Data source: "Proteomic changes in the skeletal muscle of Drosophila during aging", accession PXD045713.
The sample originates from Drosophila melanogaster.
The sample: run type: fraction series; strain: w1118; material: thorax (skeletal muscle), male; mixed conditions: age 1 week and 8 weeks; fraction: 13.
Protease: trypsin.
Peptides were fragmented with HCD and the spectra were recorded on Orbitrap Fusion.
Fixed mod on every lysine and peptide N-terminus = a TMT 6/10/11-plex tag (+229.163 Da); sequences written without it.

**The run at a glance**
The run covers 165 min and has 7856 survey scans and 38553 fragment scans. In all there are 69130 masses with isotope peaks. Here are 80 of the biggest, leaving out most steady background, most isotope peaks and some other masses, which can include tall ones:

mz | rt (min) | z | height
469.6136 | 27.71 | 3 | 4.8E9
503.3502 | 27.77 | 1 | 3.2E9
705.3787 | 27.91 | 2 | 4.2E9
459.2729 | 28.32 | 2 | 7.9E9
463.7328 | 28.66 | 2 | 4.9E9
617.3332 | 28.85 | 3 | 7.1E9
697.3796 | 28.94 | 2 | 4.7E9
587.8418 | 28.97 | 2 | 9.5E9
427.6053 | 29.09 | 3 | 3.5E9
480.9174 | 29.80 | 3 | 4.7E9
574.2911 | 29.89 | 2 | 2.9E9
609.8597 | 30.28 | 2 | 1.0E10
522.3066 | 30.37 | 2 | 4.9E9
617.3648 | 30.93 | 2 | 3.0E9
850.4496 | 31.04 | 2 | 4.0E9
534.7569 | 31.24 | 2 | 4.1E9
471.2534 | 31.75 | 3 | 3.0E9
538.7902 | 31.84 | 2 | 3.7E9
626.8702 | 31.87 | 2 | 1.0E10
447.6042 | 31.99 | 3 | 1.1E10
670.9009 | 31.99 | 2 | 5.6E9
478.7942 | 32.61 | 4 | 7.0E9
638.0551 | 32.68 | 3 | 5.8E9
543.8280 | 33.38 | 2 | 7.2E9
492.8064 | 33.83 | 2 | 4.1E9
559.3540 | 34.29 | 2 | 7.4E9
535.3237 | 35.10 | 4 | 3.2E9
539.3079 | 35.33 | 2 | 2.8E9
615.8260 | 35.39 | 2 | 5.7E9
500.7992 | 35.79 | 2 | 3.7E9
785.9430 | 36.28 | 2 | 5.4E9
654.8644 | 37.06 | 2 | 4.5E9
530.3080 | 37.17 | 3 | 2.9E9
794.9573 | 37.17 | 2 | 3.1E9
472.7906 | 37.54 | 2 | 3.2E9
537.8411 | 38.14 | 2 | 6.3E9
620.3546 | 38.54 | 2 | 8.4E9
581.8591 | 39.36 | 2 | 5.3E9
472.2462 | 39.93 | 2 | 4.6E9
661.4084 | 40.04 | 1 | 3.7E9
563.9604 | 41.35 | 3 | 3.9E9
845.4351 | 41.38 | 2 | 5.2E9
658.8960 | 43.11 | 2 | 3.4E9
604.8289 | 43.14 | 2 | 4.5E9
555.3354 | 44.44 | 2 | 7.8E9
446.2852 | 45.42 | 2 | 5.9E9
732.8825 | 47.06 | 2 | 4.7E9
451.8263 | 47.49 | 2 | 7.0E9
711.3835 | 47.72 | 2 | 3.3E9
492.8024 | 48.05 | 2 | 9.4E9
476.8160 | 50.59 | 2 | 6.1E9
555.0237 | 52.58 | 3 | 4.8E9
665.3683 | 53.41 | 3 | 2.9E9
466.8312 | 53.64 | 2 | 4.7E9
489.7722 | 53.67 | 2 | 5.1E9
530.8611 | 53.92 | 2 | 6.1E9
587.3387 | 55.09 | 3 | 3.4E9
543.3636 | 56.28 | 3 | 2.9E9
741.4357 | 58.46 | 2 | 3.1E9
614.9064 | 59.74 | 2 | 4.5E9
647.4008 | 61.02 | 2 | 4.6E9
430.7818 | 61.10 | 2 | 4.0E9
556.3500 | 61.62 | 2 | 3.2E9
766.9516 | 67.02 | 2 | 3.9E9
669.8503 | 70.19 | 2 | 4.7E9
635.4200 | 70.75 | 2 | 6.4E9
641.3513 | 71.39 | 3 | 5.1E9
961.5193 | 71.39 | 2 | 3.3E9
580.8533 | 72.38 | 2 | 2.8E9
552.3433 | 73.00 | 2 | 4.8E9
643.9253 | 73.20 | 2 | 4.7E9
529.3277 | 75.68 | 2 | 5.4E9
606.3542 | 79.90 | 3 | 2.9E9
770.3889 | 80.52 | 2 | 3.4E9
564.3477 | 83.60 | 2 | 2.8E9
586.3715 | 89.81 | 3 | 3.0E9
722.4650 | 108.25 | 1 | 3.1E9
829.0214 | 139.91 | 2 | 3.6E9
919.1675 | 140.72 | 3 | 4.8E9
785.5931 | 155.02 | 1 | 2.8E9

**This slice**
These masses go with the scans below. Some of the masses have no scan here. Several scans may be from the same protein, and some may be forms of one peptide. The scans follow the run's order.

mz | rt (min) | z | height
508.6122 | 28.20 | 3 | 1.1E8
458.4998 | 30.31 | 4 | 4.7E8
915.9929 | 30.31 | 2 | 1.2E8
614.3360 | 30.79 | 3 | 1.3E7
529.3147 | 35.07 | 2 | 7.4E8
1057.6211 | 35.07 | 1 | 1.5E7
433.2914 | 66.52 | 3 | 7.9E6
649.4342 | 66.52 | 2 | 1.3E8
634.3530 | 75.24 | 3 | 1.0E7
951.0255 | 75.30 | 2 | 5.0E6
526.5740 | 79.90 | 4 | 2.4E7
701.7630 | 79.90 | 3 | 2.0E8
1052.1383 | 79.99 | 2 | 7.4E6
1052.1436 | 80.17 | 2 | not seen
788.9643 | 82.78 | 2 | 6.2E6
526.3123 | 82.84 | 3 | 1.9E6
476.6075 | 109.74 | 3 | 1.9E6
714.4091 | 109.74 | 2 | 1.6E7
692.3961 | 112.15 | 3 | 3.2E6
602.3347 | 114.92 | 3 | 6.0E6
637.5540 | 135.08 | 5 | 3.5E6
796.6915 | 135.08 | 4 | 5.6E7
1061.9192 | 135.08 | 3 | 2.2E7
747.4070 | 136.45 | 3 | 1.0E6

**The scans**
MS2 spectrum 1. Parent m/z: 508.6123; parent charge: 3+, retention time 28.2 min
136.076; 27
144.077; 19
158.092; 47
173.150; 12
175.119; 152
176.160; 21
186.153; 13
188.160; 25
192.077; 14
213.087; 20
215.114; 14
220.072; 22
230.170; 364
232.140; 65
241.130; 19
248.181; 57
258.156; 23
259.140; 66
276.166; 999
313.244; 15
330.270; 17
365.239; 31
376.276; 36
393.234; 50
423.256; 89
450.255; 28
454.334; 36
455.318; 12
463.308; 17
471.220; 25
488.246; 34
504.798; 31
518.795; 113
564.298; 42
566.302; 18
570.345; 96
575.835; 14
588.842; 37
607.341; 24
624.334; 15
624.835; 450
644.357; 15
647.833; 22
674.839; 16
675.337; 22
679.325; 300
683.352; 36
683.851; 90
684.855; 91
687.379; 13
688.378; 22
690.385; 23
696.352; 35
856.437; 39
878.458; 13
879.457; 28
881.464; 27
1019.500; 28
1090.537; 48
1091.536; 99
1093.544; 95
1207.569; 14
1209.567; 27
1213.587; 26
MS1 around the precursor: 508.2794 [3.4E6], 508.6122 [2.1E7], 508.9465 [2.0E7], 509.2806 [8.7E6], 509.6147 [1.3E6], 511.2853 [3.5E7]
Assignment: YGNDKPDTR
How sure: confident, 99%
Source protein: Aspartyl-tRNA synthetase, mitochondrial, isoform D (AspRS-m, M9PDL2)
What each peak is:
136.076; 27 [immonium Y]
144.077; 19 [unassigned]
158.092; 47 [y1-NH3]
173.150; 12 [unassigned]
175.119; 152 [y1]
176.160; 21 [unassigned]
186.153; 13 [unassigned]
188.160; 25 [unassigned]
192.077; 14 [unassigned]
213.087; 20 [internal PD]
215.114; 14 [unassigned]
220.072; 22 [unassigned]
230.170; 364 [intact tag]
232.140; 65 [unassigned]
241.130; 19 [unassigned]
248.181; 57 [unassigned]
258.156; 23 [y2-H2O]
259.140; 66 [y2-NH3]
276.166; 999 [y2]
313.244; 15 [unassigned]
330.270; 17 [unassigned]
365.239; 31 [a1]
376.276; 36 [unassigned]
393.234; 50 [b1]
423.256; 89 [y5^2]
450.255; 28 [b2]
454.334; 36 [unassigned]
455.318; 12 [internal KP]
463.308; 17 [unassigned]
471.220; 25 [y4-NH3]
488.246; 34 [y4]
504.798; 31 [unassigned]
518.795; 113 [b5^2]
564.298; 42 [b3]
566.302; 18 [y8^2]
570.345; 96 [internal DKP]
575.835; 14 [unassigned]
588.842; 37 [unassigned]
607.341; 24 [unassigned]
624.334; 15 [unassigned]
624.835; 450 [b7^2]
644.357; 15 [internal GNDK]
647.833; 22 [unassigned]
674.839; 16 [unassigned]
675.337; 22 [unassigned]
679.325; 300 [b4]
683.352; 36 [unassigned]
683.851; 90 [unassigned]
684.855; 91 [unassigned]
687.379; 13 [unassigned]
688.378; 22 [unassigned]
690.385; 23 [unassigned]
696.352; 35 [unassigned]
856.437; 39 [unassigned]
878.458; 13 [unassigned]
879.457; 28 [unassigned]
881.464; 27 [unassigned]
1019.500; 28 [unassigned]
1090.537; 48 [unassigned]
1091.536; 99 [unassigned]
1093.544; 95 [unassigned]
1207.569; 14 [unassigned]
1209.567; 27 [unassigned]
1213.587; 26 [unassigned]

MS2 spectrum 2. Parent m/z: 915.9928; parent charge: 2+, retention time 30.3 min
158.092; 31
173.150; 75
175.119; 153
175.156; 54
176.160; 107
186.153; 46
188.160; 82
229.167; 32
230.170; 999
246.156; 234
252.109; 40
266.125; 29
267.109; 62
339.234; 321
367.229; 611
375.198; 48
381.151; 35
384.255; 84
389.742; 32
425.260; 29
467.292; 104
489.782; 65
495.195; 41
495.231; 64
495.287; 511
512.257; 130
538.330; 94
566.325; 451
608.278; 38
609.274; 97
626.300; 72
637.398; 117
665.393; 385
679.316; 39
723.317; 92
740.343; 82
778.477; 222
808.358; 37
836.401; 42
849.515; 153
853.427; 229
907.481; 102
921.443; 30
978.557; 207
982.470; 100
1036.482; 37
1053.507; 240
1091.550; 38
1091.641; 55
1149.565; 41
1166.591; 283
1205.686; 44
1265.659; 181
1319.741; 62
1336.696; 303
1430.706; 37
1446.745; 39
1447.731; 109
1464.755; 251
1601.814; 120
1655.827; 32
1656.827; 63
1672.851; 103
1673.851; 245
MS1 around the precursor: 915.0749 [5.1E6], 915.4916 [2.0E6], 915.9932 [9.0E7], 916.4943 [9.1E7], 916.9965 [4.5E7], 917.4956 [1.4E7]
Assignment: HQAVLAEINNHEAR
How sure: confident, 99%
Source protein: Spectrin alpha chain (alpha-Spec, P13395)
What each peak is:
158.092; 31 [y1-NH3]
173.150; 75 [unassigned]
175.119; 153 [y1]
175.156; 54 [unassigned]
176.160; 107 [unassigned]
186.153; 46 [unassigned]
188.160; 82 [unassigned]
229.167; 32 [unassigned]
230.170; 999 [intact tag]
246.156; 234 [y2]
252.109; 40 [internal NH]
266.125; 29 [unassigned]
267.109; 62 [internal HE]
339.234; 321 [a1]
367.229; 611 [b1]
375.198; 48 [y3]
381.151; 35 [internal NHE]
384.255; 84 [unassigned]
389.742; 32 [unassigned]
425.260; 29 [unassigned]
467.292; 104 [a2]
489.782; 65 [b7^2]
495.195; 41 [internal NNHE]
495.231; 64 [y4-NH3]
495.287; 511 [b2]
512.257; 130 [y4]
538.330; 94 [a3]
566.325; 451 [b3]
608.278; 38 [unassigned]
609.274; 97 [y5-NH3]
626.300; 72 [y5]
637.398; 117 [a4]
665.393; 385 [b4]
679.316; 39 [unassigned]
723.317; 92 [y6-NH3]
740.343; 82 [y6]
778.477; 222 [b5]
808.358; 37 [unassigned]
836.401; 42 [y7-NH3]
849.515; 153 [b6]
853.427; 229 [y7]
907.481; 102 [precursor-NH3^2]
921.443; 30 [unassigned]
978.557; 207 [b7]
982.470; 100 [y8]
1036.482; 37 [y9-NH3]
1053.507; 240 [y9]
1091.550; 38 [unassigned]
1091.641; 55 [b8]
1149.565; 41 [y10-NH3]
1166.591; 283 [y10]
1205.686; 44 [b9]
1265.659; 181 [y11]
1319.741; 62 [unassigned]
1336.696; 303 [y12]
1430.706; 37 [unassigned]
1446.745; 39 [y13-H2O]
1447.731; 109 [y13-NH3]
1464.755; 251 [y13]
1601.814; 120 [unassigned]
1655.827; 32 [unassigned]
1656.827; 63 [unassigned]
1672.851; 103 [unassigned]
1673.851; 245 [unassigned]

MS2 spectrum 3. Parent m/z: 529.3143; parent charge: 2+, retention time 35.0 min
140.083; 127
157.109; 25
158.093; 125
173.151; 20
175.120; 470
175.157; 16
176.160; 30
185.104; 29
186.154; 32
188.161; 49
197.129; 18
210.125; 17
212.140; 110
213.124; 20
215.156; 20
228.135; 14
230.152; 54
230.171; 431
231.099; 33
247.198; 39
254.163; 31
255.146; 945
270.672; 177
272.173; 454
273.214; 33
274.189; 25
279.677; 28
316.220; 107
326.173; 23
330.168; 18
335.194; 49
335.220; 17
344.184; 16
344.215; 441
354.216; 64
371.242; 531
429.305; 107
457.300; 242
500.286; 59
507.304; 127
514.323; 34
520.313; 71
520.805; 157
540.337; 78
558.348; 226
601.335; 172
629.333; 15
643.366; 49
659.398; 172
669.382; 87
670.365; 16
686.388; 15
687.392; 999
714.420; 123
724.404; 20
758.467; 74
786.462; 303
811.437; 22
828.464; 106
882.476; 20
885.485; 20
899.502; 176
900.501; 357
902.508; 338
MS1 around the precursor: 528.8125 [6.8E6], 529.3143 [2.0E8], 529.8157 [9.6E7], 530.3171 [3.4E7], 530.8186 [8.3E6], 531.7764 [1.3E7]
Assignment: NITEVPR
How sure: confident, 99%
Source protein: IP05783p (GstE9-RA, D8FT08)
What each peak is:
140.083; 127 [unassigned]
157.109; 25 [y1-H2O]
158.093; 125 [y1-NH3]
173.151; 20 [unassigned]
175.120; 470 [y1]
175.157; 16 [unassigned]
176.160; 30 [unassigned]
185.104; 29 [unassigned]
186.154; 32 [unassigned]
188.161; 49 [unassigned]
197.129; 18 [internal VP]
210.125; 17 [unassigned]
212.140; 110 [unassigned]
213.124; 20 [unassigned]
215.156; 20 [unassigned]
228.135; 14 [unassigned]
230.152; 54 [unassigned]
230.171; 431 [intact tag]
231.099; 33 [internal TE]
247.198; 39 [unassigned]
254.163; 31 [y2-H2O]
255.146; 945 [y2-NH3]
270.672; 177 [unassigned]
272.173; 454 [y2]
273.214; 33 [unassigned]
274.189; 25 [unassigned]
279.677; 28 [unassigned]
316.220; 107 [a1]
326.173; 23 [internal EVP]
330.168; 18 [internal TEV]
335.194; 49 [unassigned]
335.220; 17 [unassigned]
344.184; 16 [internal ITE]
344.215; 441 [b1]
354.216; 64 [y3-NH3]
371.242; 531 [y3]
429.305; 107 [a2]
457.300; 242 [b2]
500.286; 59 [y4]
507.304; 127 [unassigned]
514.323; 34 [unassigned]
520.313; 71 [precursor-H2O^2]
520.805; 157 [precursor-NH3^2]
540.337; 78 [b3-H2O]
558.348; 226 [b3]
601.335; 172 [y5]
629.333; 15 [unassigned]
643.366; 49 [unassigned]
659.398; 172 [a4]
669.382; 87 [b4-H2O]
670.365; 16 [b4-NH3]
686.388; 15 [unassigned]
687.392; 999 [b4]
714.420; 123 [y6]
724.404; 20 [unassigned]
758.467; 74 [a5]
786.462; 303 [b5]
811.437; 22 [unassigned]
828.464; 106 [unassigned]
882.476; 20 [unassigned]
885.485; 20 [unassigned]
899.502; 176 [unassigned]
900.501; 357 [unassigned]
902.508; 338 [unassigned]

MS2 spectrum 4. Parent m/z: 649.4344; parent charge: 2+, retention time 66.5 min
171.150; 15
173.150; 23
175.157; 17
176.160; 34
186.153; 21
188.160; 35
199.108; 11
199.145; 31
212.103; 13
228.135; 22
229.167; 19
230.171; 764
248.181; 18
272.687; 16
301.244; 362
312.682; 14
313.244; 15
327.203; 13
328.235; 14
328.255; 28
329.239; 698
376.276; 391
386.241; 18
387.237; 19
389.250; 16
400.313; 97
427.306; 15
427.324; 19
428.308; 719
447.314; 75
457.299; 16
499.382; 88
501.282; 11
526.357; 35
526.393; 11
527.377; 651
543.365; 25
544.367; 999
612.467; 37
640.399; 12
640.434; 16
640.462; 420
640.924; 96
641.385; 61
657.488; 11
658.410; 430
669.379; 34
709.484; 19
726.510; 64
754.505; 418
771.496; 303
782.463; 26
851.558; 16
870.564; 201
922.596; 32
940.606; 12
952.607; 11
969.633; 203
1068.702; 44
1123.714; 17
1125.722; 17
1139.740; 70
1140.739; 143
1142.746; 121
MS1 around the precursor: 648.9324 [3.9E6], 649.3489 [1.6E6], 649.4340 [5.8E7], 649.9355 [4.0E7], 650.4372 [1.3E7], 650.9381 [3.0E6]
Assignment: VVVLNPAK
How sure: confident, 99%
Source protein: Aspartyl-tRNA synthetase, mitochondrial, isoform D (AspRS-m, M9PDL2)
What each peak is:
171.150; 15 [internal VV-CO]
173.150; 23 [unassigned]
175.157; 17 [unassigned]
176.160; 34 [unassigned]
186.153; 21 [unassigned]
188.160; 35 [unassigned]
199.108; 11 [unassigned]
199.145; 31 [internal VV]
212.103; 13 [internal NP]
228.135; 22 [internal LN]
229.167; 19 [unassigned]
230.171; 764 [intact tag]
248.181; 18 [unassigned]
272.687; 16 [unassigned]
301.244; 362 [a1]
312.682; 14 [unassigned]
313.244; 15 [unassigned]
327.203; 13 [internal VLN]
328.235; 14 [unassigned]
328.255; 28 [unassigned]
329.239; 698 [b1]
376.276; 391 [y1]
386.241; 18 [unassigned]
387.237; 19 [unassigned]
389.250; 16 [unassigned]
400.313; 97 [a2]
427.306; 15 [unassigned]
427.324; 19 [unassigned]
428.308; 719 [b2]
447.314; 75 [y2]
457.299; 16 [unassigned]
499.382; 88 [a3]
501.282; 11 [unassigned]
526.357; 35 [y3-H2O]
526.393; 11 [unassigned]
527.377; 651 [b3]
543.365; 25 [unassigned]
544.367; 999 [y3]
612.467; 37 [a4]
640.399; 12 [y4-H2O]
640.434; 16 [precursor-H2O^2]
640.462; 420 [b4]
640.924; 96 [precursor-NH3^2]
641.385; 61 [y4-NH3]
657.488; 11 [unassigned]
658.410; 430 [y4]
669.379; 34 [unassigned]
709.484; 19 [unassigned]
726.510; 64 [a5]
754.505; 418 [b5]
771.496; 303 [y5]
782.463; 26 [unassigned]
851.558; 16 [b6]
870.564; 201 [y6]
922.596; 32 [b7]
940.606; 12 [unassigned]
952.607; 11 [y7-NH3]
969.633; 203 [y7]
1068.702; 44 [unassigned]
1123.714; 17 [unassigned]
1125.722; 17 [unassigned]
1139.740; 70 [unassigned]
1140.739; 143 [unassigned]
1142.746; 121 [unassigned]

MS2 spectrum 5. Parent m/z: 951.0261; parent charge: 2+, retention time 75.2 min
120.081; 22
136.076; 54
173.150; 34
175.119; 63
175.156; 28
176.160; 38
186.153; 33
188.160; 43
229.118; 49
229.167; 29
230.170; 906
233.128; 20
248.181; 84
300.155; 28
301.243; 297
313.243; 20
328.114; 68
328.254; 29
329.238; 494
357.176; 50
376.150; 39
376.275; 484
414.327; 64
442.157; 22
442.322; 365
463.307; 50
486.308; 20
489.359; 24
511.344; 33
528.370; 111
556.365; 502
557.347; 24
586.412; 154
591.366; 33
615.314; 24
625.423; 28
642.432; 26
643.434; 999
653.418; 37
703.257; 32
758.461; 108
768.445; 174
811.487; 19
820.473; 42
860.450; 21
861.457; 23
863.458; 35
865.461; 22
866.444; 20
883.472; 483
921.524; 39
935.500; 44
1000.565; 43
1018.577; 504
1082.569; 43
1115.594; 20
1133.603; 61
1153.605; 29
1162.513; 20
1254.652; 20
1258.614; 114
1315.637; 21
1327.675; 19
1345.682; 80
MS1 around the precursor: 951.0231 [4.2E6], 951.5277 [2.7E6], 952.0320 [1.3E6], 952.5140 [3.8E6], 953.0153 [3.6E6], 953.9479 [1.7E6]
Assignment: VLNPDDPYDGPIK
How sure: confident, 99%
Source protein: Aspartyl-tRNA synthetase, mitochondrial, isoform D (AspRS-m, M9PDL2)
What each peak is:
120.081; 22 [unassigned]
136.076; 54 [immonium Y]
173.150; 34 [unassigned]
175.119; 63 [unassigned]
175.156; 28 [unassigned]
176.160; 38 [unassigned]
186.153; 33 [unassigned]
188.160; 43 [unassigned]
229.118; 49 [unassigned]
229.167; 29 [unassigned]
230.170; 906 [intact tag]
233.128; 20 [unassigned]
248.181; 84 [unassigned]
300.155; 28 [unassigned]
301.243; 297 [a1]
313.243; 20 [unassigned]
328.114; 68 [internal PDD]
328.254; 29 [unassigned]
329.238; 494 [b1]
357.176; 50 [unassigned]
376.150; 39 [internal DPY]
376.275; 484 [y1]
414.327; 64 [a2]
442.157; 22 [internal NPDD]
442.322; 365 [b2]
463.307; 50 [unassigned]
486.308; 20 [unassigned]
489.359; 24 [y2]
511.344; 33 [unassigned]
528.370; 111 [a3]
556.365; 502 [b3]
557.347; 24 [unassigned]
586.412; 154 [y3]
591.366; 33 [unassigned]
615.314; 24 [unassigned]
625.423; 28 [y4-H2O]
642.432; 26 [unassigned]
643.434; 999 [y4]
653.418; 37 [b4]
703.257; 32 [internal PDDPYD]
758.461; 108 [y5]
768.445; 174 [b5]
811.487; 19 [unassigned]
820.473; 42 [unassigned]
860.450; 21 [unassigned]
861.457; 23 [unassigned]
863.458; 35 [unassigned]
865.461; 22 [b6-H2O]
866.444; 20 [b6-NH3]
883.472; 483 [b6]
921.524; 39 [y6]
935.500; 44 [unassigned]
1000.565; 43 [y7-H2O]
1018.577; 504 [y7]
1082.569; 43 [unassigned]
1115.594; 20 [y8-H2O]
1133.603; 61 [y8]
1153.605; 29 [unassigned]
1162.513; 20 [unassigned]
1254.652; 20 [unassigned]
1258.614; 114 [b9]
1315.637; 21 [b10]
1327.675; 19 [y10-H2O]
1345.682; 80 [y10]

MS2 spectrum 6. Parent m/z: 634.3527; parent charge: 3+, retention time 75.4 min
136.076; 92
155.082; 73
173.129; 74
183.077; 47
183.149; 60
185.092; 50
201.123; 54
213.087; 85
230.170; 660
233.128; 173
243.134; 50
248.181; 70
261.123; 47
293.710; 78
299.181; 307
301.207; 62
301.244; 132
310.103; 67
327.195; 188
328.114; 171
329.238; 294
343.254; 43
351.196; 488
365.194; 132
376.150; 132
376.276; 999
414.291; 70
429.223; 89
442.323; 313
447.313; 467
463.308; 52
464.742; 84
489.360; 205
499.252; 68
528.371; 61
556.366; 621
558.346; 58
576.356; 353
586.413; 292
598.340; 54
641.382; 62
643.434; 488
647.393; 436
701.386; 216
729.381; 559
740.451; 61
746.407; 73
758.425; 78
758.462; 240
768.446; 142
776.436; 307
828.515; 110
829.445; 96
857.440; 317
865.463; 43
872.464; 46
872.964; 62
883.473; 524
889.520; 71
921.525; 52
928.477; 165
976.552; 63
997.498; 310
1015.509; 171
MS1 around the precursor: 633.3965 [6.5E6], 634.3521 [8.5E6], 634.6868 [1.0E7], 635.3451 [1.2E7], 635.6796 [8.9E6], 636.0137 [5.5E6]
The same neutral mass as scan 5, at another charge and at about the same time. Shared peaks include that scan's b5, b6, y1, y2, y3, y4, y5 and y6.
Assignment: VLNPDDPYDGPIK
How sure: confident, 99%
Source protein: Aspartyl-tRNA synthetase, mitochondrial, isoform D (AspRS-m, M9PDL2)
What each peak is:
136.076; 92 [immonium Y]
155.082; 73 [unassigned]
173.129; 74 [unassigned]
183.077; 47 [unassigned]
183.149; 60 [unassigned]
185.092; 50 [unassigned]
201.123; 54 [unassigned]
213.087; 85 [unassigned]
230.170; 660 [intact tag]
233.128; 173 [unassigned]
243.134; 50 [unassigned]
248.181; 70 [unassigned]
261.123; 47 [unassigned]
293.710; 78 [y3^2]
299.181; 307 [unassigned]
301.207; 62 [unassigned]
301.244; 132 [a1]
310.103; 67 [unassigned]
327.195; 188 [unassigned]
328.114; 171 [internal PDD]
329.238; 294 [b1]
343.254; 43 [unassigned]
351.196; 488 [unassigned]
365.194; 132 [unassigned]
376.150; 132 [internal DPY]
376.276; 999 [y1]
414.291; 70 [unassigned]
429.223; 89 [unassigned]
442.323; 313 [b2]
447.313; 467 [unassigned]
463.308; 52 [unassigned]
464.742; 84 [unassigned]
489.360; 205 [y2]
499.252; 68 [unassigned]
528.371; 61 [a3]
556.366; 621 [b3]
558.346; 58 [unassigned]
576.356; 353 [unassigned]
586.413; 292 [y3]
598.340; 54 [unassigned]
641.382; 62 [unassigned]
643.434; 488 [y4]
647.393; 436 [unassigned]
701.386; 216 [unassigned]
729.381; 559 [unassigned]
740.451; 61 [y5-H2O]
746.407; 73 [unassigned]
758.425; 78 [unassigned]
758.462; 240 [y5]
768.446; 142 [b5]
776.436; 307 [unassigned]
828.515; 110 [unassigned]
829.445; 96 [unassigned]
857.440; 317 [unassigned]
865.463; 43 [b6-H2O]
872.464; 46 [unassigned]
872.964; 62 [unassigned]
883.473; 524 [b6]
889.520; 71 [unassigned]
921.525; 52 [y6]
928.477; 165 [unassigned]
976.552; 63 [unassigned]
997.498; 310 [unassigned]
1015.509; 171 [unassigned]

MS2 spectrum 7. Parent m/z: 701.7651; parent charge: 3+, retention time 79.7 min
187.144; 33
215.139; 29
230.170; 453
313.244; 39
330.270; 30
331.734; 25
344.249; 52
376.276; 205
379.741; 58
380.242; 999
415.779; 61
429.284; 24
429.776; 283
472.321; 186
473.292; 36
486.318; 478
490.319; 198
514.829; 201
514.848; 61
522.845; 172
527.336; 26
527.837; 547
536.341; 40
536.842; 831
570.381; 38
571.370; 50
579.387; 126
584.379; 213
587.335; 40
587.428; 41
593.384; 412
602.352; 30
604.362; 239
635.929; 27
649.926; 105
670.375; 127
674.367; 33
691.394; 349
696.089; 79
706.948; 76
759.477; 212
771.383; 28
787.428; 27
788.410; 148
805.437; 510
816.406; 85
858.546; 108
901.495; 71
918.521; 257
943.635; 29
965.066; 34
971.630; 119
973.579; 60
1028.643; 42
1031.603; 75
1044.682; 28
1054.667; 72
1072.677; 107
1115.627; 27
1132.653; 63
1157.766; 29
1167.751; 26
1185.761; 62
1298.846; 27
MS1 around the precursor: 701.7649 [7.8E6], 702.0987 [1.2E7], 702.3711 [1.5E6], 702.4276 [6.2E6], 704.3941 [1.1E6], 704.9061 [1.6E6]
Assignment: KGDVLTLLNSNNK
How sure: confident, 99%
Source protein: Spectrin alpha chain (alpha-Spec, P13395)
What each peak is:
187.144; 33 [internal LT-CO]
215.139; 29 [internal LT]
230.170; 453 [intact tag]
313.244; 39 [unassigned]
330.270; 30 [unassigned]
331.734; 25 [unassigned]
344.249; 52 [unassigned]
376.276; 205 [y1]
379.741; 58 [unassigned]
380.242; 999 [b3^2]
415.779; 61 [unassigned]
429.284; 24 [unassigned]
429.776; 283 [b4^2]
472.321; 186 [unassigned]
473.292; 36 [y2-NH3]
486.318; 478 [b5^2]
490.319; 198 [y2]
514.829; 201 [unassigned]
514.848; 61 [unassigned]
522.845; 172 [unassigned]
527.336; 26 [unassigned]
527.837; 547 [b6-H2O^2]
536.341; 40 [unassigned]
536.842; 831 [b6^2]
570.381; 38 [unassigned]
571.370; 50 [unassigned]
579.387; 126 [unassigned]
584.379; 213 [b7-H2O^2]
587.335; 40 [y3-NH3]
587.428; 41 [b1]
593.384; 412 [b7^2]
602.352; 30 [unassigned]
604.362; 239 [y3]
635.929; 27 [unassigned]
649.926; 105 [b8^2]
670.375; 127 [unassigned]
674.367; 33 [y4-NH3]
691.394; 349 [y4]
696.089; 79 [precursor-NH3^3]
706.948; 76 [b9^2]
759.477; 212 [b3]
771.383; 28 [unassigned]
787.428; 27 [y5-H2O]
788.410; 148 [y5-NH3]
805.437; 510 [y5]
816.406; 85 [unassigned]
858.546; 108 [b4]
901.495; 71 [y6-NH3]
918.521; 257 [y6]
943.635; 29 [a5]
965.066; 34 [unassigned]
971.630; 119 [b5]
973.579; 60 [unassigned]
1028.643; 42 [unassigned]
1031.603; 75 [y7]
1044.682; 28 [a6]
1054.667; 72 [b6-H2O]
1072.677; 107 [b6]
1115.627; 27 [y8-NH3]
1132.653; 63 [y8]
1157.766; 29 [a7]
1167.751; 26 [b7-H2O]
1185.761; 62 [b7]
1298.846; 27 [b8]

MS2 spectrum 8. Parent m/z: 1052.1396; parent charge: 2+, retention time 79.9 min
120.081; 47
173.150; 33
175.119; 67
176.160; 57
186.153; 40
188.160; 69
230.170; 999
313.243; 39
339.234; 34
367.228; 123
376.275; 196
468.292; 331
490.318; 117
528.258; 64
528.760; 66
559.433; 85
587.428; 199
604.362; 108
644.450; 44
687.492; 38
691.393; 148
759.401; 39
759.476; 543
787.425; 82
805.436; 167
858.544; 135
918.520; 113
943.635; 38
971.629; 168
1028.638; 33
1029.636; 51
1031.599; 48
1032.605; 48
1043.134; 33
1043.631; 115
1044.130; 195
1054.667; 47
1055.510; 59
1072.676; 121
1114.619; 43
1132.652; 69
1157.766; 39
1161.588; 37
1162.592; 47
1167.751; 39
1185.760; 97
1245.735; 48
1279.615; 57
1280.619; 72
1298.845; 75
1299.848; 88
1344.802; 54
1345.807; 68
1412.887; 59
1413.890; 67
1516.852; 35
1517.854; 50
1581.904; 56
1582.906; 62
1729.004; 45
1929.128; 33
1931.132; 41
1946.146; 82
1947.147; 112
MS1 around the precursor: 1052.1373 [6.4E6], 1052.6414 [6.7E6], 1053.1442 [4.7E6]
Same neutral mass as scan 7, at another charge and at about the same time. Recurring here: that scan's y1, y2, y3, y4, y5, y6, y7 and y8.
Assignment: KGDVLTLLNSNNK
How sure: confident, 99%
Source protein: Spectrin alpha chain (alpha-Spec, P13395)
What each peak is:
120.081; 47 [unassigned]
173.150; 33 [unassigned]
175.119; 67 [unassigned]
176.160; 57 [unassigned]
186.153; 40 [unassigned]
188.160; 69 [unassigned]
230.170; 999 [intact tag]
313.243; 39 [unassigned]
339.234; 34 [unassigned]
367.228; 123 [unassigned]
376.275; 196 [y1]
468.292; 331 [unassigned]
490.318; 117 [y2]
528.258; 64 [unassigned]
528.760; 66 [unassigned]
559.433; 85 [a1]
587.428; 199 [b1]
604.362; 108 [y3]
644.450; 44 [b2]
687.492; 38 [unassigned]
691.393; 148 [y4]
759.401; 39 [unassigned]
759.476; 543 [b3]
787.425; 82 [y5-H2O]
805.436; 167 [y5]
858.544; 135 [b4]
918.520; 113 [y6]
943.635; 38 [a5]
971.629; 168 [b5]
1028.638; 33 [unassigned]
1029.636; 51 [unassigned]
1031.599; 48 [y7]
1032.605; 48 [y7 13C]
1043.134; 33 [precursor-H2O^2]
1043.631; 115 [precursor-NH3^2]
1044.130; 195 [precursor-NH3^2 13C]
1054.667; 47 [b6-H2O]
1055.510; 59 [unassigned]
1072.676; 121 [b6]
1114.619; 43 [unassigned]
1132.652; 69 [y8]
1157.766; 39 [a7]
1161.588; 37 [unassigned]
1162.592; 47 [unassigned]
1167.751; 39 [b7-H2O]
1185.760; 97 [b7]
1245.735; 48 [y9]
1279.615; 57 [unassigned]
1280.619; 72 [unassigned]
1298.845; 75 [b8]
1299.848; 88 [b8 13C]
1344.802; 54 [y10]
1345.807; 68 [y10 13C]
1412.887; 59 [b9]
1413.890; 67 [b9 13C]
1516.852; 35 [y12]
1517.854; 50 [y12 13C]
1581.904; 56 [unassigned]
1582.906; 62 [unassigned]
1729.004; 45 [unassigned]
1929.128; 33 [unassigned]
1931.132; 41 [unassigned]
1946.146; 82 [unassigned]
1947.147; 112 [unassigned]

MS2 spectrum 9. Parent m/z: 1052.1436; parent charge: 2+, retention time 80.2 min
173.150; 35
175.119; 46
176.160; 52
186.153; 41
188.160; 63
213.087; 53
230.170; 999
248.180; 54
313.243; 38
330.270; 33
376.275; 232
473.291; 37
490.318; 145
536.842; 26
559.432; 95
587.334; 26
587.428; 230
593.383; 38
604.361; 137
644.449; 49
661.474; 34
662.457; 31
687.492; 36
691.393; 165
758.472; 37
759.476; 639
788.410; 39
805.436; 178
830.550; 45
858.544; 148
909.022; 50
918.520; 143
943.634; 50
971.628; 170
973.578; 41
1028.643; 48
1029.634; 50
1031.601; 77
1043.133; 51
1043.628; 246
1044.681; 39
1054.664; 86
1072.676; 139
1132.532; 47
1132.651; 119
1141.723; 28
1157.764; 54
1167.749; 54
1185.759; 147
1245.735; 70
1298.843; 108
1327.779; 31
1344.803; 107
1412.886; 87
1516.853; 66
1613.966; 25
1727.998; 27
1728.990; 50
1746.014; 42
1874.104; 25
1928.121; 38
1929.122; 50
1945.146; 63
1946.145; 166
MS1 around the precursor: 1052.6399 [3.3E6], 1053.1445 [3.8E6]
Same neutral mass as scan 7, at another charge and at about the same time. Recurring here: scan 7's y1, y2, y3, y4, y5, y6, y7 and y8.
Assignment: KGDVLTLLNSNNK
How sure: confident, 99%
Source protein: Spectrin alpha chain (alpha-Spec, P13395)
What each peak is:
173.150; 35 [unassigned]
175.119; 46 [unassigned]
176.160; 52 [unassigned]
186.153; 41 [unassigned]
188.160; 63 [unassigned]
213.087; 53 [unassigned]
230.170; 999 [intact tag]
248.180; 54 [unassigned]
313.243; 38 [unassigned]
330.270; 33 [unassigned]
376.275; 232 [y1]
473.291; 37 [y2-NH3]
490.318; 145 [y2]
536.842; 26 [b6^2]
559.432; 95 [a1]
587.334; 26 [y3-NH3]
587.428; 230 [b1]
593.383; 38 [b7^2]
604.361; 137 [y3]
644.449; 49 [b2]
661.474; 34 [unassigned]
662.457; 31 [unassigned]
687.492; 36 [unassigned]
691.393; 165 [y4]
758.472; 37 [unassigned]
759.476; 639 [b3]
788.410; 39 [y5-NH3]
805.436; 178 [y5]
830.550; 45 [a4]
858.544; 148 [b4]
909.022; 50 [unassigned]
918.520; 143 [y6]
943.634; 50 [a5]
971.628; 170 [b5]
973.578; 41 [unassigned]
1028.643; 48 [unassigned]
1029.634; 50 [unassigned]
1031.601; 77 [y7]
1043.133; 51 [precursor-H2O^2]
1043.628; 246 [precursor-NH3^2]
1044.681; 39 [a6]
1054.664; 86 [b6-H2O]
1072.676; 139 [b6]
1132.532; 47 [unassigned]
1132.651; 119 [y8]
1141.723; 28 [unassigned]
1157.764; 54 [a7]
1167.749; 54 [b7-H2O]
1185.759; 147 [b7]
1245.735; 70 [y9]
1298.843; 108 [b8]
1327.779; 31 [y10-NH3]
1344.803; 107 [y10]
1412.886; 87 [b9]
1516.853; 66 [y12]
1613.966; 25 [b11]
1727.998; 27 [b12]
1728.990; 50 [b12 13C]
1746.014; 42 [unassigned]
1874.104; 25 [unassigned]
1928.121; 38 [unassigned]
1929.122; 50 [unassigned]
1945.146; 63 [unassigned]
1946.145; 166 [unassigned]

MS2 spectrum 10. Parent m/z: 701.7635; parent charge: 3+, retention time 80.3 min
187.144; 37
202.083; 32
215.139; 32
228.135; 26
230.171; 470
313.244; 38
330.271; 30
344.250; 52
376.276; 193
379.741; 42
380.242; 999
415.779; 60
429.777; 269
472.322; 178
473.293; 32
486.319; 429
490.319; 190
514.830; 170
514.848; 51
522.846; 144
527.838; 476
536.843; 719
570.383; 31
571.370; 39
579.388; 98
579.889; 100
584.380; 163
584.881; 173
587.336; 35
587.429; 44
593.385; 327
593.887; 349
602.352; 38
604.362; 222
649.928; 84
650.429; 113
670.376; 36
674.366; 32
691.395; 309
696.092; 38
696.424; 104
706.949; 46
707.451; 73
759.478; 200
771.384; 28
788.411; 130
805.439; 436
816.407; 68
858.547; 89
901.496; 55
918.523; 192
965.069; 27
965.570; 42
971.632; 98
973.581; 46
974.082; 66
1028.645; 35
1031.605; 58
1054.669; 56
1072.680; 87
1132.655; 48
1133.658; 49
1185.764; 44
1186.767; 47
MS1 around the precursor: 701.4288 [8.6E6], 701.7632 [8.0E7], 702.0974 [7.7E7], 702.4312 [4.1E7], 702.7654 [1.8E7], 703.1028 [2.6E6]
The same neutral mass as scan 9, in a different charge state and at about the same time. Shared peaks include that scan's y1, y2, y3, y4, y5, y6, y7 and y8.
Assignment: KGDVLTLLNSNNK
How sure: confident, 99%
Source protein: Spectrin alpha chain (alpha-Spec, P13395)
What each peak is:
187.144; 37 [internal LT-CO]
202.083; 32 [internal NS]
215.139; 32 [internal LT]
228.135; 26 [internal LN]
230.171; 470 [intact tag]
313.244; 38 [unassigned]
330.271; 30 [unassigned]
344.250; 52 [unassigned]
376.276; 193 [y1]
379.741; 42 [unassigned]
380.242; 999 [b3^2]
415.779; 60 [unassigned]
429.777; 269 [b4^2]
472.322; 178 [unassigned]
473.293; 32 [y2-NH3]
486.319; 429 [b5^2]
490.319; 190 [y2]
514.830; 170 [unassigned]
514.848; 51 [unassigned]
522.846; 144 [unassigned]
527.838; 476 [b6-H2O^2]
536.843; 719 [b6^2]
570.383; 31 [unassigned]
571.370; 39 [unassigned]
579.388; 98 [unassigned]
579.889; 100 [unassigned]
584.380; 163 [b7-H2O^2]
584.881; 173 [b7-H2O^2 13C]
587.336; 35 [y3-NH3]
587.429; 44 [b1]
593.385; 327 [b7^2]
593.887; 349 [b7^2 13C]
602.352; 38 [unassigned]
604.362; 222 [y3]
649.928; 84 [b8^2]
650.429; 113 [b8^2 13C]
670.376; 36 [unassigned]
674.366; 32 [y4-NH3]
691.395; 309 [y4]
696.092; 38 [precursor-NH3^3]
696.424; 104 [unassigned]
706.949; 46 [b9^2]
707.451; 73 [b9^2 13C]
759.478; 200 [b3]
771.384; 28 [unassigned]
788.411; 130 [y5-NH3]
805.439; 436 [y5]
816.407; 68 [unassigned]
858.547; 89 [b4]
901.496; 55 [y6-NH3]
918.523; 192 [y6]
965.069; 27 [unassigned]
965.570; 42 [unassigned]
971.632; 98 [b5]
973.581; 46 [unassigned]
974.082; 66 [unassigned]
1028.645; 35 [unassigned]
1031.605; 58 [y7]
1054.669; 56 [b6-H2O]
1072.680; 87 [b6]
1132.655; 48 [y8]
1133.658; 49 [y8 13C]
1185.764; 44 [b7]
1186.767; 47 [b7 13C]

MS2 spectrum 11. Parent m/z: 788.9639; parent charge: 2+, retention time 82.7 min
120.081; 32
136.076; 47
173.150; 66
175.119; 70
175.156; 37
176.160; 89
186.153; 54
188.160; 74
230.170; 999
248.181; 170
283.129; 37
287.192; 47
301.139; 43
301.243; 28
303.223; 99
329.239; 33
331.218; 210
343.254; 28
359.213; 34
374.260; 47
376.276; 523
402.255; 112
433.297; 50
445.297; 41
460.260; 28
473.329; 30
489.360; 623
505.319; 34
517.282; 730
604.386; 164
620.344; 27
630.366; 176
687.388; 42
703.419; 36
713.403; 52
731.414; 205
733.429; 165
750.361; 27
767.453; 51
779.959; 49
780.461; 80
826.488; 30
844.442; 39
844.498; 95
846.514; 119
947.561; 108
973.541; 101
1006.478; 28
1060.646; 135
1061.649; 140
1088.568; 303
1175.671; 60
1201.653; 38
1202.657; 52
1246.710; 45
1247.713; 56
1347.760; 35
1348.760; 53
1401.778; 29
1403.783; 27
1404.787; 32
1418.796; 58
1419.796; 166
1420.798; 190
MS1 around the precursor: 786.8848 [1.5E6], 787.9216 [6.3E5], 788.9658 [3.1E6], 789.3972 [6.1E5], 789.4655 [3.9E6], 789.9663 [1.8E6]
Assignment: TADLTLEDLK
How sure: confident, 99%
Source protein: Dual E2 ubiquitin-conjugating enzyme/E3 ubiquitin-protein ligase BIRC6 (Bruce, A0A0B4KG50)
What each peak is:
120.081; 32 [unassigned]
136.076; 47 [unassigned]
173.150; 66 [unassigned]
175.119; 70 [unassigned]
175.156; 37 [unassigned]
176.160; 89 [unassigned]
186.153; 54 [unassigned]
188.160; 74 [unassigned]
230.170; 999 [intact tag]
248.181; 170 [unassigned]
283.129; 37 [unassigned]
287.192; 47 [unassigned]
301.139; 43 [unassigned]
301.243; 28 [unassigned]
303.223; 99 [a1]
329.239; 33 [unassigned]
331.218; 210 [b1]
343.254; 28 [unassigned]
359.213; 34 [unassigned]
374.260; 47 [a2]
376.276; 523 [y1]
402.255; 112 [b2]
433.297; 50 [unassigned]
445.297; 41 [unassigned]
460.260; 28 [unassigned]
473.329; 30 [unassigned]
489.360; 623 [y2]
505.319; 34 [unassigned]
517.282; 730 [b3]
604.386; 164 [y3]
620.344; 27 [unassigned]
630.366; 176 [b4]
687.388; 42 [unassigned]
703.419; 36 [a5]
713.403; 52 [b5-H2O]
731.414; 205 [b5]
733.429; 165 [y4]
750.361; 27 [unassigned]
767.453; 51 [unassigned]
779.959; 49 [precursor-H2O^2]
780.461; 80 [precursor-H2O^2 13C]
826.488; 30 [b6-H2O]
844.442; 39 [unassigned]
844.498; 95 [b6]
846.514; 119 [y5]
947.561; 108 [y6]
973.541; 101 [b7]
1006.478; 28 [unassigned]
1060.646; 135 [y7]
1061.649; 140 [y7 13C]
1088.568; 303 [b8]
1175.671; 60 [y8]
1201.653; 38 [b9]
1202.657; 52 [b9 13C]
1246.710; 45 [y9]
1247.713; 56 [y9 13C]
1347.760; 35 [unassigned]
1348.760; 53 [unassigned]
1401.778; 29 [unassigned]
1403.783; 27 [unassigned]
1404.787; 32 [unassigned]
1418.796; 58 [unassigned]
1419.796; 166 [unassigned]
1420.798; 190 [unassigned]

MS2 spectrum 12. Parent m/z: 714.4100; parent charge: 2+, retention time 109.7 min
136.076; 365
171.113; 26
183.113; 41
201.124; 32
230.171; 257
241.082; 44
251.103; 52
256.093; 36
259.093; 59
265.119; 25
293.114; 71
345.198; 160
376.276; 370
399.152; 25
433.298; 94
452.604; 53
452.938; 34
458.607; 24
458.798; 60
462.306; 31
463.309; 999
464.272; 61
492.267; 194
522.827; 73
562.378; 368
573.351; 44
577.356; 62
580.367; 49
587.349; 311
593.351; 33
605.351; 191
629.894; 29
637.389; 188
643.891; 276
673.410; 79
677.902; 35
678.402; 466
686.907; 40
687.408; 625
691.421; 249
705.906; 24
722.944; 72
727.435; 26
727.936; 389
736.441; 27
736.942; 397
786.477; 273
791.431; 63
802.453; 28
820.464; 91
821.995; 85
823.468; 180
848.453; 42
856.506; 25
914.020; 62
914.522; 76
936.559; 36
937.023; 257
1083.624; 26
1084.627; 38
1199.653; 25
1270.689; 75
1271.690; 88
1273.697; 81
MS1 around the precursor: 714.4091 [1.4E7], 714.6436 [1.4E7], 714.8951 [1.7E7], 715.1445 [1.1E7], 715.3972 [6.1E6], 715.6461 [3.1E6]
Assignment: DFIWGFGK
How sure: confident, 99%
Source protein: Protein kinase C, eye isozyme (inaC, P13677)
What each peak is:
136.076; 365 [unassigned]
171.113; 26 [unassigned]
183.113; 41 [unassigned]
201.124; 32 [unassigned]
230.171; 257 [intact tag]
241.082; 44 [unassigned]
251.103; 52 [unassigned]
256.093; 36 [unassigned]
259.093; 59 [unassigned]
265.119; 25 [unassigned]
293.114; 71 [unassigned]
345.198; 160 [b1]
376.276; 370 [y1]
399.152; 25 [unassigned]
433.298; 94 [y2]
452.604; 53 [unassigned]
452.938; 34 [unassigned]
458.607; 24 [unassigned]
458.798; 60 [unassigned]
462.306; 31 [unassigned]
463.309; 999 [unassigned]
464.272; 61 [a2]
492.267; 194 [b2]
522.827; 73 [unassigned]
562.378; 368 [unassigned]
573.351; 44 [unassigned]
577.356; 62 [a3]
580.367; 49 [y3]
587.349; 311 [unassigned]
593.351; 33 [unassigned]
605.351; 191 [b3]
629.894; 29 [unassigned]
637.389; 188 [y4]
643.891; 276 [unassigned]
673.410; 79 [unassigned]
677.902; 35 [unassigned]
678.402; 466 [unassigned]
686.907; 40 [unassigned]
687.408; 625 [unassigned]
691.421; 249 [unassigned]
705.906; 24 [unassigned]
722.944; 72 [unassigned]
727.435; 26 [unassigned]
727.936; 389 [unassigned]
736.441; 27 [unassigned]
736.942; 397 [unassigned]
786.477; 273 [unassigned]
791.431; 63 [b4]
802.453; 28 [unassigned]
820.464; 91 [unassigned]
821.995; 85 [unassigned]
823.468; 180 [y5]
848.453; 42 [b5]
856.506; 25 [unassigned]
914.020; 62 [unassigned]
914.522; 76 [unassigned]
936.559; 36 [y6]
937.023; 257 [unassigned]
1083.624; 26 [y7]
1084.627; 38 [unassigned]
1199.653; 25 [unassigned]
1270.689; 75 [unassigned]
1271.690; 88 [unassigned]
1273.697; 81 [unassigned]

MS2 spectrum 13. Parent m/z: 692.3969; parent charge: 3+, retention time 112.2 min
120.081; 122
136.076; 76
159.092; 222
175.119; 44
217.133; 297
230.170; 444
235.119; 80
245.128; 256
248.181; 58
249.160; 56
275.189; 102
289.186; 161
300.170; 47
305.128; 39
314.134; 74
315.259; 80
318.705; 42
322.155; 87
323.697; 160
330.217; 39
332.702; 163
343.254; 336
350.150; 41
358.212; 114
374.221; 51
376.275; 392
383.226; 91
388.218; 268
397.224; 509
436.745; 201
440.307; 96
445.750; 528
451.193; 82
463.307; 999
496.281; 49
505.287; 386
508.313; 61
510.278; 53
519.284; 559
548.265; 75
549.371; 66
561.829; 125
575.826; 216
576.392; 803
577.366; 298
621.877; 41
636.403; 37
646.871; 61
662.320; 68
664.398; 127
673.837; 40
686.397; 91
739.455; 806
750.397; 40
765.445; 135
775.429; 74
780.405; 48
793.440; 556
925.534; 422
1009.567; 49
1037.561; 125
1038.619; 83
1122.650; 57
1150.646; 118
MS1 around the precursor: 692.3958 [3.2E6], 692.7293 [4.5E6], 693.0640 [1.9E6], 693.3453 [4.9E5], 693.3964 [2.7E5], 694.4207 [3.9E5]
Assignment: LPHSEPFLWYISK
How sure: confident, 99%
Source protein: Dual E2 ubiquitin-conjugating enzyme/E3 ubiquitin-protein ligase BIRC6 (Bruce, A0A0B4KG50)
What each peak is:
120.081; 122 [immonium F]
136.076; 76 [immonium Y]
159.092; 222 [immonium W]
175.119; 44 [unassigned]
217.133; 297 [internal PF-CO]
230.170; 444 [intact tag]
235.119; 80 [internal PH]
245.128; 256 [internal PF]
248.181; 58 [unassigned]
249.160; 56 [unassigned]
275.189; 102 [unassigned]
289.186; 161 [b3^2]
300.170; 47 [internal LW]
305.128; 39 [unassigned]
314.134; 74 [internal SEP]
315.259; 80 [a1]
318.705; 42 [unassigned]
322.155; 87 [internal WY-CO]
323.697; 160 [b4-H2O^2]
330.217; 39 [unassigned]
332.702; 163 [b4^2]
343.254; 336 [b1]
350.150; 41 [internal WY]
358.212; 114 [internal PFL]
374.221; 51 [unassigned]
376.275; 392 [y1]
383.226; 91 [unassigned]
388.218; 268 [b5-H2O^2]
397.224; 509 [b5^2]
436.745; 201 [b6-H2O^2]
440.307; 96 [b2]
445.750; 528 [b6^2]
451.193; 82 [internal PHSE]
463.307; 999 [y2]
496.281; 49 [unassigned]
505.287; 386 [unassigned]
508.313; 61 [unassigned]
510.278; 53 [b7-H2O^2]
519.284; 559 [b7^2]
548.265; 75 [unassigned]
549.371; 66 [a3]
561.829; 125 [unassigned]
575.826; 216 [b8^2]
576.392; 803 [y3]
577.366; 298 [b3]
621.877; 41 [unassigned]
636.403; 37 [a4]
646.871; 61 [unassigned]
662.320; 68 [unassigned]
664.398; 127 [b4]
673.837; 40 [unassigned]
686.397; 91 [precursor-H2O^3]
739.455; 806 [y4]
750.397; 40 [b10^2]
765.445; 135 [a5]
775.429; 74 [b5-H2O]
780.405; 48 [unassigned]
793.440; 556 [b5]
925.534; 422 [y5]
1009.567; 49 [a7]
1037.561; 125 [b7]
1038.619; 83 [y6]
1122.650; 57 [a8]
1150.646; 118 [b8]

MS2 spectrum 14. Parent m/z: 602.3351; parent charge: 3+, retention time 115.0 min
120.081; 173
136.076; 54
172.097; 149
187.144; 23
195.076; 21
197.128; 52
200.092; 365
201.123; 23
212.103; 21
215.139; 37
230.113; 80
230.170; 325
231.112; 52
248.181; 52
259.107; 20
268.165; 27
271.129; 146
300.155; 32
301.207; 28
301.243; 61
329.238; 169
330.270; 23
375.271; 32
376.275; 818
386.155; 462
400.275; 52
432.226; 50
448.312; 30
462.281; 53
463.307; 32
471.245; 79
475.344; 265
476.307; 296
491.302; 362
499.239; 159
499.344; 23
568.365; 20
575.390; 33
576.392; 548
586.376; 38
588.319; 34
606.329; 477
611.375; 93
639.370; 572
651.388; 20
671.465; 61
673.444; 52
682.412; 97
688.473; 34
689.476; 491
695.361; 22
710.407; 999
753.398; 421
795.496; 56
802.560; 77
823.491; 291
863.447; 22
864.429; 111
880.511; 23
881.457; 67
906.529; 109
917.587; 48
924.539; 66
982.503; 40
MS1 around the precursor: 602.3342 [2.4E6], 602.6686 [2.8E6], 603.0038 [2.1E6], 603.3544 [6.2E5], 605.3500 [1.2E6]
Assignment: VFYALTQFDDK
How sure: confident, 99%
Source protein: Dual E2 ubiquitin-conjugating enzyme/E3 ubiquitin-protein ligase BIRC6 (Bruce, A0A0B4KG50)
What each peak is:
120.081; 173 [immonium F]
136.076; 54 [immonium Y]
172.097; 149 [unassigned]
187.144; 23 [internal LT-CO]
195.076; 21 [unassigned]
197.128; 52 [internal LT-H2O]
200.092; 365 [unassigned]
201.123; 23 [unassigned]
212.103; 21 [internal TQ-H2O]
215.139; 37 [internal LT]
230.113; 80 [internal TQ]
230.170; 325 [intact tag]
231.112; 52 [unassigned]
248.181; 52 [unassigned]
259.107; 20 [unassigned]
268.165; 27 [unassigned]
271.129; 146 [unassigned]
300.155; 32 [unassigned]
301.207; 28 [unassigned]
301.243; 61 [a1]
329.238; 169 [b1]
330.270; 23 [unassigned]
375.271; 32 [unassigned]
376.275; 818 [y1]
386.155; 462 [unassigned]
400.275; 52 [unassigned]
432.226; 50 [y5-H2O^2]
448.312; 30 [a2]
462.281; 53 [unassigned]
463.307; 32 [unassigned]
471.245; 79 [unassigned]
475.344; 265 [unassigned]
476.307; 296 [b2]
491.302; 362 [y2]
499.239; 159 [unassigned]
499.344; 23 [unassigned]
568.365; 20 [unassigned]
575.390; 33 [unassigned]
576.392; 548 [unassigned]
586.376; 38 [unassigned]
588.319; 34 [y3-H2O]
606.329; 477 [y3]
611.375; 93 [a3]
639.370; 572 [b3]
651.388; 20 [unassigned]
671.465; 61 [unassigned]
673.444; 52 [unassigned]
682.412; 97 [a4]
688.473; 34 [unassigned]
689.476; 491 [unassigned]
695.361; 22 [unassigned]
710.407; 999 [b4]
753.398; 421 [y4]
795.496; 56 [a5]
802.560; 77 [unassigned]
823.491; 291 [b5]
863.447; 22 [y5-H2O]
864.429; 111 [y5-NH3]
880.511; 23 [unassigned]
881.457; 67 [y5]
906.529; 109 [b6-H2O]
917.587; 48 [unassigned]
924.539; 66 [b6]
982.503; 40 [y6]

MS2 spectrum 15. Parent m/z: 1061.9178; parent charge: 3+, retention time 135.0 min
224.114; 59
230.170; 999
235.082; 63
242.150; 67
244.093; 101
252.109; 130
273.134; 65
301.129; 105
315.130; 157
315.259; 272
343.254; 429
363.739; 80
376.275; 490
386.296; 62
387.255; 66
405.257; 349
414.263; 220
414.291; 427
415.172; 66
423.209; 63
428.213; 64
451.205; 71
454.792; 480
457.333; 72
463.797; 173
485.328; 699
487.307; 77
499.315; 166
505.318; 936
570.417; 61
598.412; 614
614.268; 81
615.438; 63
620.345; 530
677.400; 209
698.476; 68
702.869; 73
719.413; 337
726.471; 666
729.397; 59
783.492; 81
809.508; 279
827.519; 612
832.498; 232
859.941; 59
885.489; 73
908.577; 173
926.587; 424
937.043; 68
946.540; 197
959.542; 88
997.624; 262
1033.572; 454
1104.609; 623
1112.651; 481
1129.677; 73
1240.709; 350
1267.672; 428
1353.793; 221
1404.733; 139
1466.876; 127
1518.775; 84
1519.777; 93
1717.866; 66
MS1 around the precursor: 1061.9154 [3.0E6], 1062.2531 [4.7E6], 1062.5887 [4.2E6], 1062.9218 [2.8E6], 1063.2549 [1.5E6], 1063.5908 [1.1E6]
Assignment: IAALQTVADQLIAQNHYASNLVDEK
How sure: confident, 99%
Source protein: Spectrin alpha chain (alpha-Spec, P13395)
What each peak is:
224.114; 59 [internal NH-CO]
230.170; 999 [intact tag]
235.082; 63 [unassigned]
242.150; 67 [internal LQ]
244.093; 101 [internal DQ]
252.109; 130 [internal NH]
273.134; 65 [internal HY-CO]
301.129; 105 [internal HY]
315.130; 157 [internal ADQ]
315.259; 272 [a1]
343.254; 429 [b1]
363.739; 80 [unassigned]
376.275; 490 [y1]
386.296; 62 [a2]
387.255; 66 [unassigned]
405.257; 349 [unassigned]
414.263; 220 [unassigned]
414.291; 427 [b2]
415.172; 66 [internal NHY]
423.209; 63 [unassigned]
428.213; 64 [internal ADQL]
451.205; 71 [internal AQNH]
454.792; 480 [unassigned]
457.333; 72 [a3]
463.797; 173 [unassigned]
485.328; 699 [b3]
487.307; 77 [y2-H2O]
499.315; 166 [unassigned]
505.318; 936 [y2]
570.417; 61 [a4]
598.412; 614 [b4]
614.268; 81 [unassigned]
615.438; 63 [unassigned]
620.345; 530 [y3]
677.400; 209 [unassigned]
698.476; 68 [a5]
702.869; 73 [y10^2]
719.413; 337 [y4]
726.471; 666 [b5]
729.397; 59 [unassigned]
783.492; 81 [unassigned]
809.508; 279 [b6-H2O]
827.519; 612 [b6]
832.498; 232 [y5]
859.941; 59 [unassigned]
885.489; 73 [unassigned]
908.577; 173 [b7-H2O]
926.587; 424 [b7]
937.043; 68 [unassigned]
946.540; 197 [y6]
959.542; 88 [unassigned]
997.624; 262 [b8]
1033.572; 454 [y7]
1104.609; 623 [y8]
1112.651; 481 [b9]
1129.677; 73 [unassigned]
1240.709; 350 [b10]
1267.672; 428 [y9]
1353.793; 221 [b11]
1404.733; 139 [y10]
1466.876; 127 [b12]
1518.775; 84 [y11]
1519.777; 93 [y11 13C]
1717.866; 66 [y13]

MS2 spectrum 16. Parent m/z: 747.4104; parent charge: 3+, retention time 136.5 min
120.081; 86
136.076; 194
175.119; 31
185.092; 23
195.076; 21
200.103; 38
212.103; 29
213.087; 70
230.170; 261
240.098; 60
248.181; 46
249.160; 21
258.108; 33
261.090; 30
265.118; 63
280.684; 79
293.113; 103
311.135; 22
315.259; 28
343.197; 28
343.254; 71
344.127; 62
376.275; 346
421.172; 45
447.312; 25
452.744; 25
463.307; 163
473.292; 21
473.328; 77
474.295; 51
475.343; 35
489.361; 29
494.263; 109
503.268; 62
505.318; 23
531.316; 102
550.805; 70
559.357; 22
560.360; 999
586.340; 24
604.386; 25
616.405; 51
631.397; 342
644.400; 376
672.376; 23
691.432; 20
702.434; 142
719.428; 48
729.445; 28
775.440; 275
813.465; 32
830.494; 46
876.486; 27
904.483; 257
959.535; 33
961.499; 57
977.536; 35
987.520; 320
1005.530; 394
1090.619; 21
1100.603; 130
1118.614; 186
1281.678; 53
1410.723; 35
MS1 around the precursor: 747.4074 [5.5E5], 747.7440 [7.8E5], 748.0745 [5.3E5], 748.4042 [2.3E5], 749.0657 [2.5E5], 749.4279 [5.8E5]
Assignment: LMGIMETIYEQAAPSK
How sure: confident, 99%
Source protein: IP21282p (CG14398, Q59DY1)
What each peak is:
120.081; 86 [unassigned]
136.076; 194 [immonium Y]
175.119; 31 [unassigned]
185.092; 23 [internal PS]
195.076; 21 [unassigned]
200.103; 38 [internal QA]
212.103; 29 [unassigned]
213.087; 70 [unassigned]
230.170; 261 [intact tag]
240.098; 60 [internal EQ-H2O]
248.181; 46 [unassigned]
249.160; 21 [unassigned]
258.108; 33 [internal EQ]
261.090; 30 [internal ME]
265.118; 63 [internal YE-CO]
280.684; 79 [y3^2]
293.113; 103 [internal YE]
311.135; 22 [unassigned]
315.259; 28 [a1]
343.197; 28 [unassigned]
343.254; 71 [b1]
344.127; 62 [unassigned]
376.275; 346 [y1]
421.172; 45 [internal YEQ]
447.312; 25 [unassigned]
452.744; 25 [unassigned]
463.307; 163 [y2]
473.292; 21 [unassigned]
473.328; 77 [unassigned]
474.295; 51 [b2]
475.343; 35 [unassigned]
489.361; 29 [unassigned]
494.263; 109 [unassigned]
503.268; 62 [unassigned]
505.318; 23 [unassigned]
531.316; 102 [b3]
550.805; 70 [unassigned]
559.357; 22 [unassigned]
560.360; 999 [y3]
586.340; 24 [unassigned]
604.386; 25 [unassigned]
616.405; 51 [a4]
631.397; 342 [y4]
644.400; 376 [b4]
672.376; 23 [unassigned]
691.432; 20 [unassigned]
702.434; 142 [y5]
719.428; 48 [unassigned]
729.445; 28 [unassigned]
775.440; 275 [b5]
813.465; 32 [y6-NH3]
830.494; 46 [y6]
876.486; 27 [a6]
904.483; 257 [b6]
959.535; 33 [y7]
961.499; 57 [unassigned]
977.536; 35 [a7]
987.520; 320 [b7-H2O]
1005.530; 394 [b7]
1090.619; 21 [a8]
1100.603; 130 [b8-H2O]
1118.614; 186 [b8]
1281.678; 53 [b9]
1410.723; 35 [b10]

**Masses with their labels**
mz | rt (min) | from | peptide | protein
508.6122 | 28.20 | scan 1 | YGNDKPDTR | AspRS-m
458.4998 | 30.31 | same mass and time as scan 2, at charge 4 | HQAVLAEINNHEAR | alpha-Spec
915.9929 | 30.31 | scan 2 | HQAVLAEINNHEAR | alpha-Spec
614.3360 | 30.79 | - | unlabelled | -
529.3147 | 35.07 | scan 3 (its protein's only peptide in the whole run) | NITEVPR | GstE9-RA (rests on one peptide)
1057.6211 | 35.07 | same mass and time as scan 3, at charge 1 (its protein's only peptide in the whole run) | NITEVPR | GstE9-RA (rests on one peptide)
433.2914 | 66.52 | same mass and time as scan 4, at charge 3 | VVVLNPAK | AspRS-m
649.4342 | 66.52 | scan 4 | VVVLNPAK | AspRS-m
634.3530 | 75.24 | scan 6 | VLNPDDPYDGPIK | AspRS-m
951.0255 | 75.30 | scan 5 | VLNPDDPYDGPIK | AspRS-m
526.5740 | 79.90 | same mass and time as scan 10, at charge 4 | KGDVLTLLNSNNK | alpha-Spec
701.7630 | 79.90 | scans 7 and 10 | KGDVLTLLNSNNK | alpha-Spec
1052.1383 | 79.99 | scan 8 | KGDVLTLLNSNNK | alpha-Spec
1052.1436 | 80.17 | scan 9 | KGDVLTLLNSNNK | alpha-Spec
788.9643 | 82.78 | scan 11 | TADLTLEDLK | Bruce
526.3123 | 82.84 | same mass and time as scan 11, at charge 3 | TADLTLEDLK | Bruce
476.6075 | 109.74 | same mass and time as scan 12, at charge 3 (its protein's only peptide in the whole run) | DFIWGFGK | inaC (rests on one peptide)
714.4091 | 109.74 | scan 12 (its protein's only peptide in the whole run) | DFIWGFGK | inaC (rests on one peptide)
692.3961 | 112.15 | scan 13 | LPHSEPFLWYISK | Bruce
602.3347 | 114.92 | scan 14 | VFYALTQFDDK | Bruce
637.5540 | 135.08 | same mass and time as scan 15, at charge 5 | IAALQTVADQLIAQNHYASNLVDEK | alpha-Spec
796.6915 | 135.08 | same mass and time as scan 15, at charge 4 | IAALQTVADQLIAQNHYASNLVDEK | alpha-Spec
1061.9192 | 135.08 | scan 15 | IAALQTVADQLIAQNHYASNLVDEK | alpha-Spec
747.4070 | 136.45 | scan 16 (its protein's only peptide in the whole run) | LMGIMETIYEQAAPSK | IP21282p (Q59DY1) (rests on one peptide)

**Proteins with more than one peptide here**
- Scans 1, 4, 5 and 6: 3 peptides of Aspartyl-tRNA synthetase, mitochondrial, isoform D (AspRS-m, M9PDL2). These scans cover residues 385-397, 557-564 and 740-748 of its 1139 residues.
- Scans 2, 7, 8, 9, 10 and 15: 3 peptides of Spectrin alpha chain (alpha-Spec, P13395). These scans cover residues 829-842, 993-1005 and 1449-1473 of its 2415 residues.
- Scans 11, 13 and 14: 3 peptides of Dual E2 ubiquitin-conjugating enzyme/E3 ubiquitin-protein ligase BIRC6 (Bruce, A0A0B4KG50). These scans cover residues 993-1013 and 3105-3117 of its 4976 residues.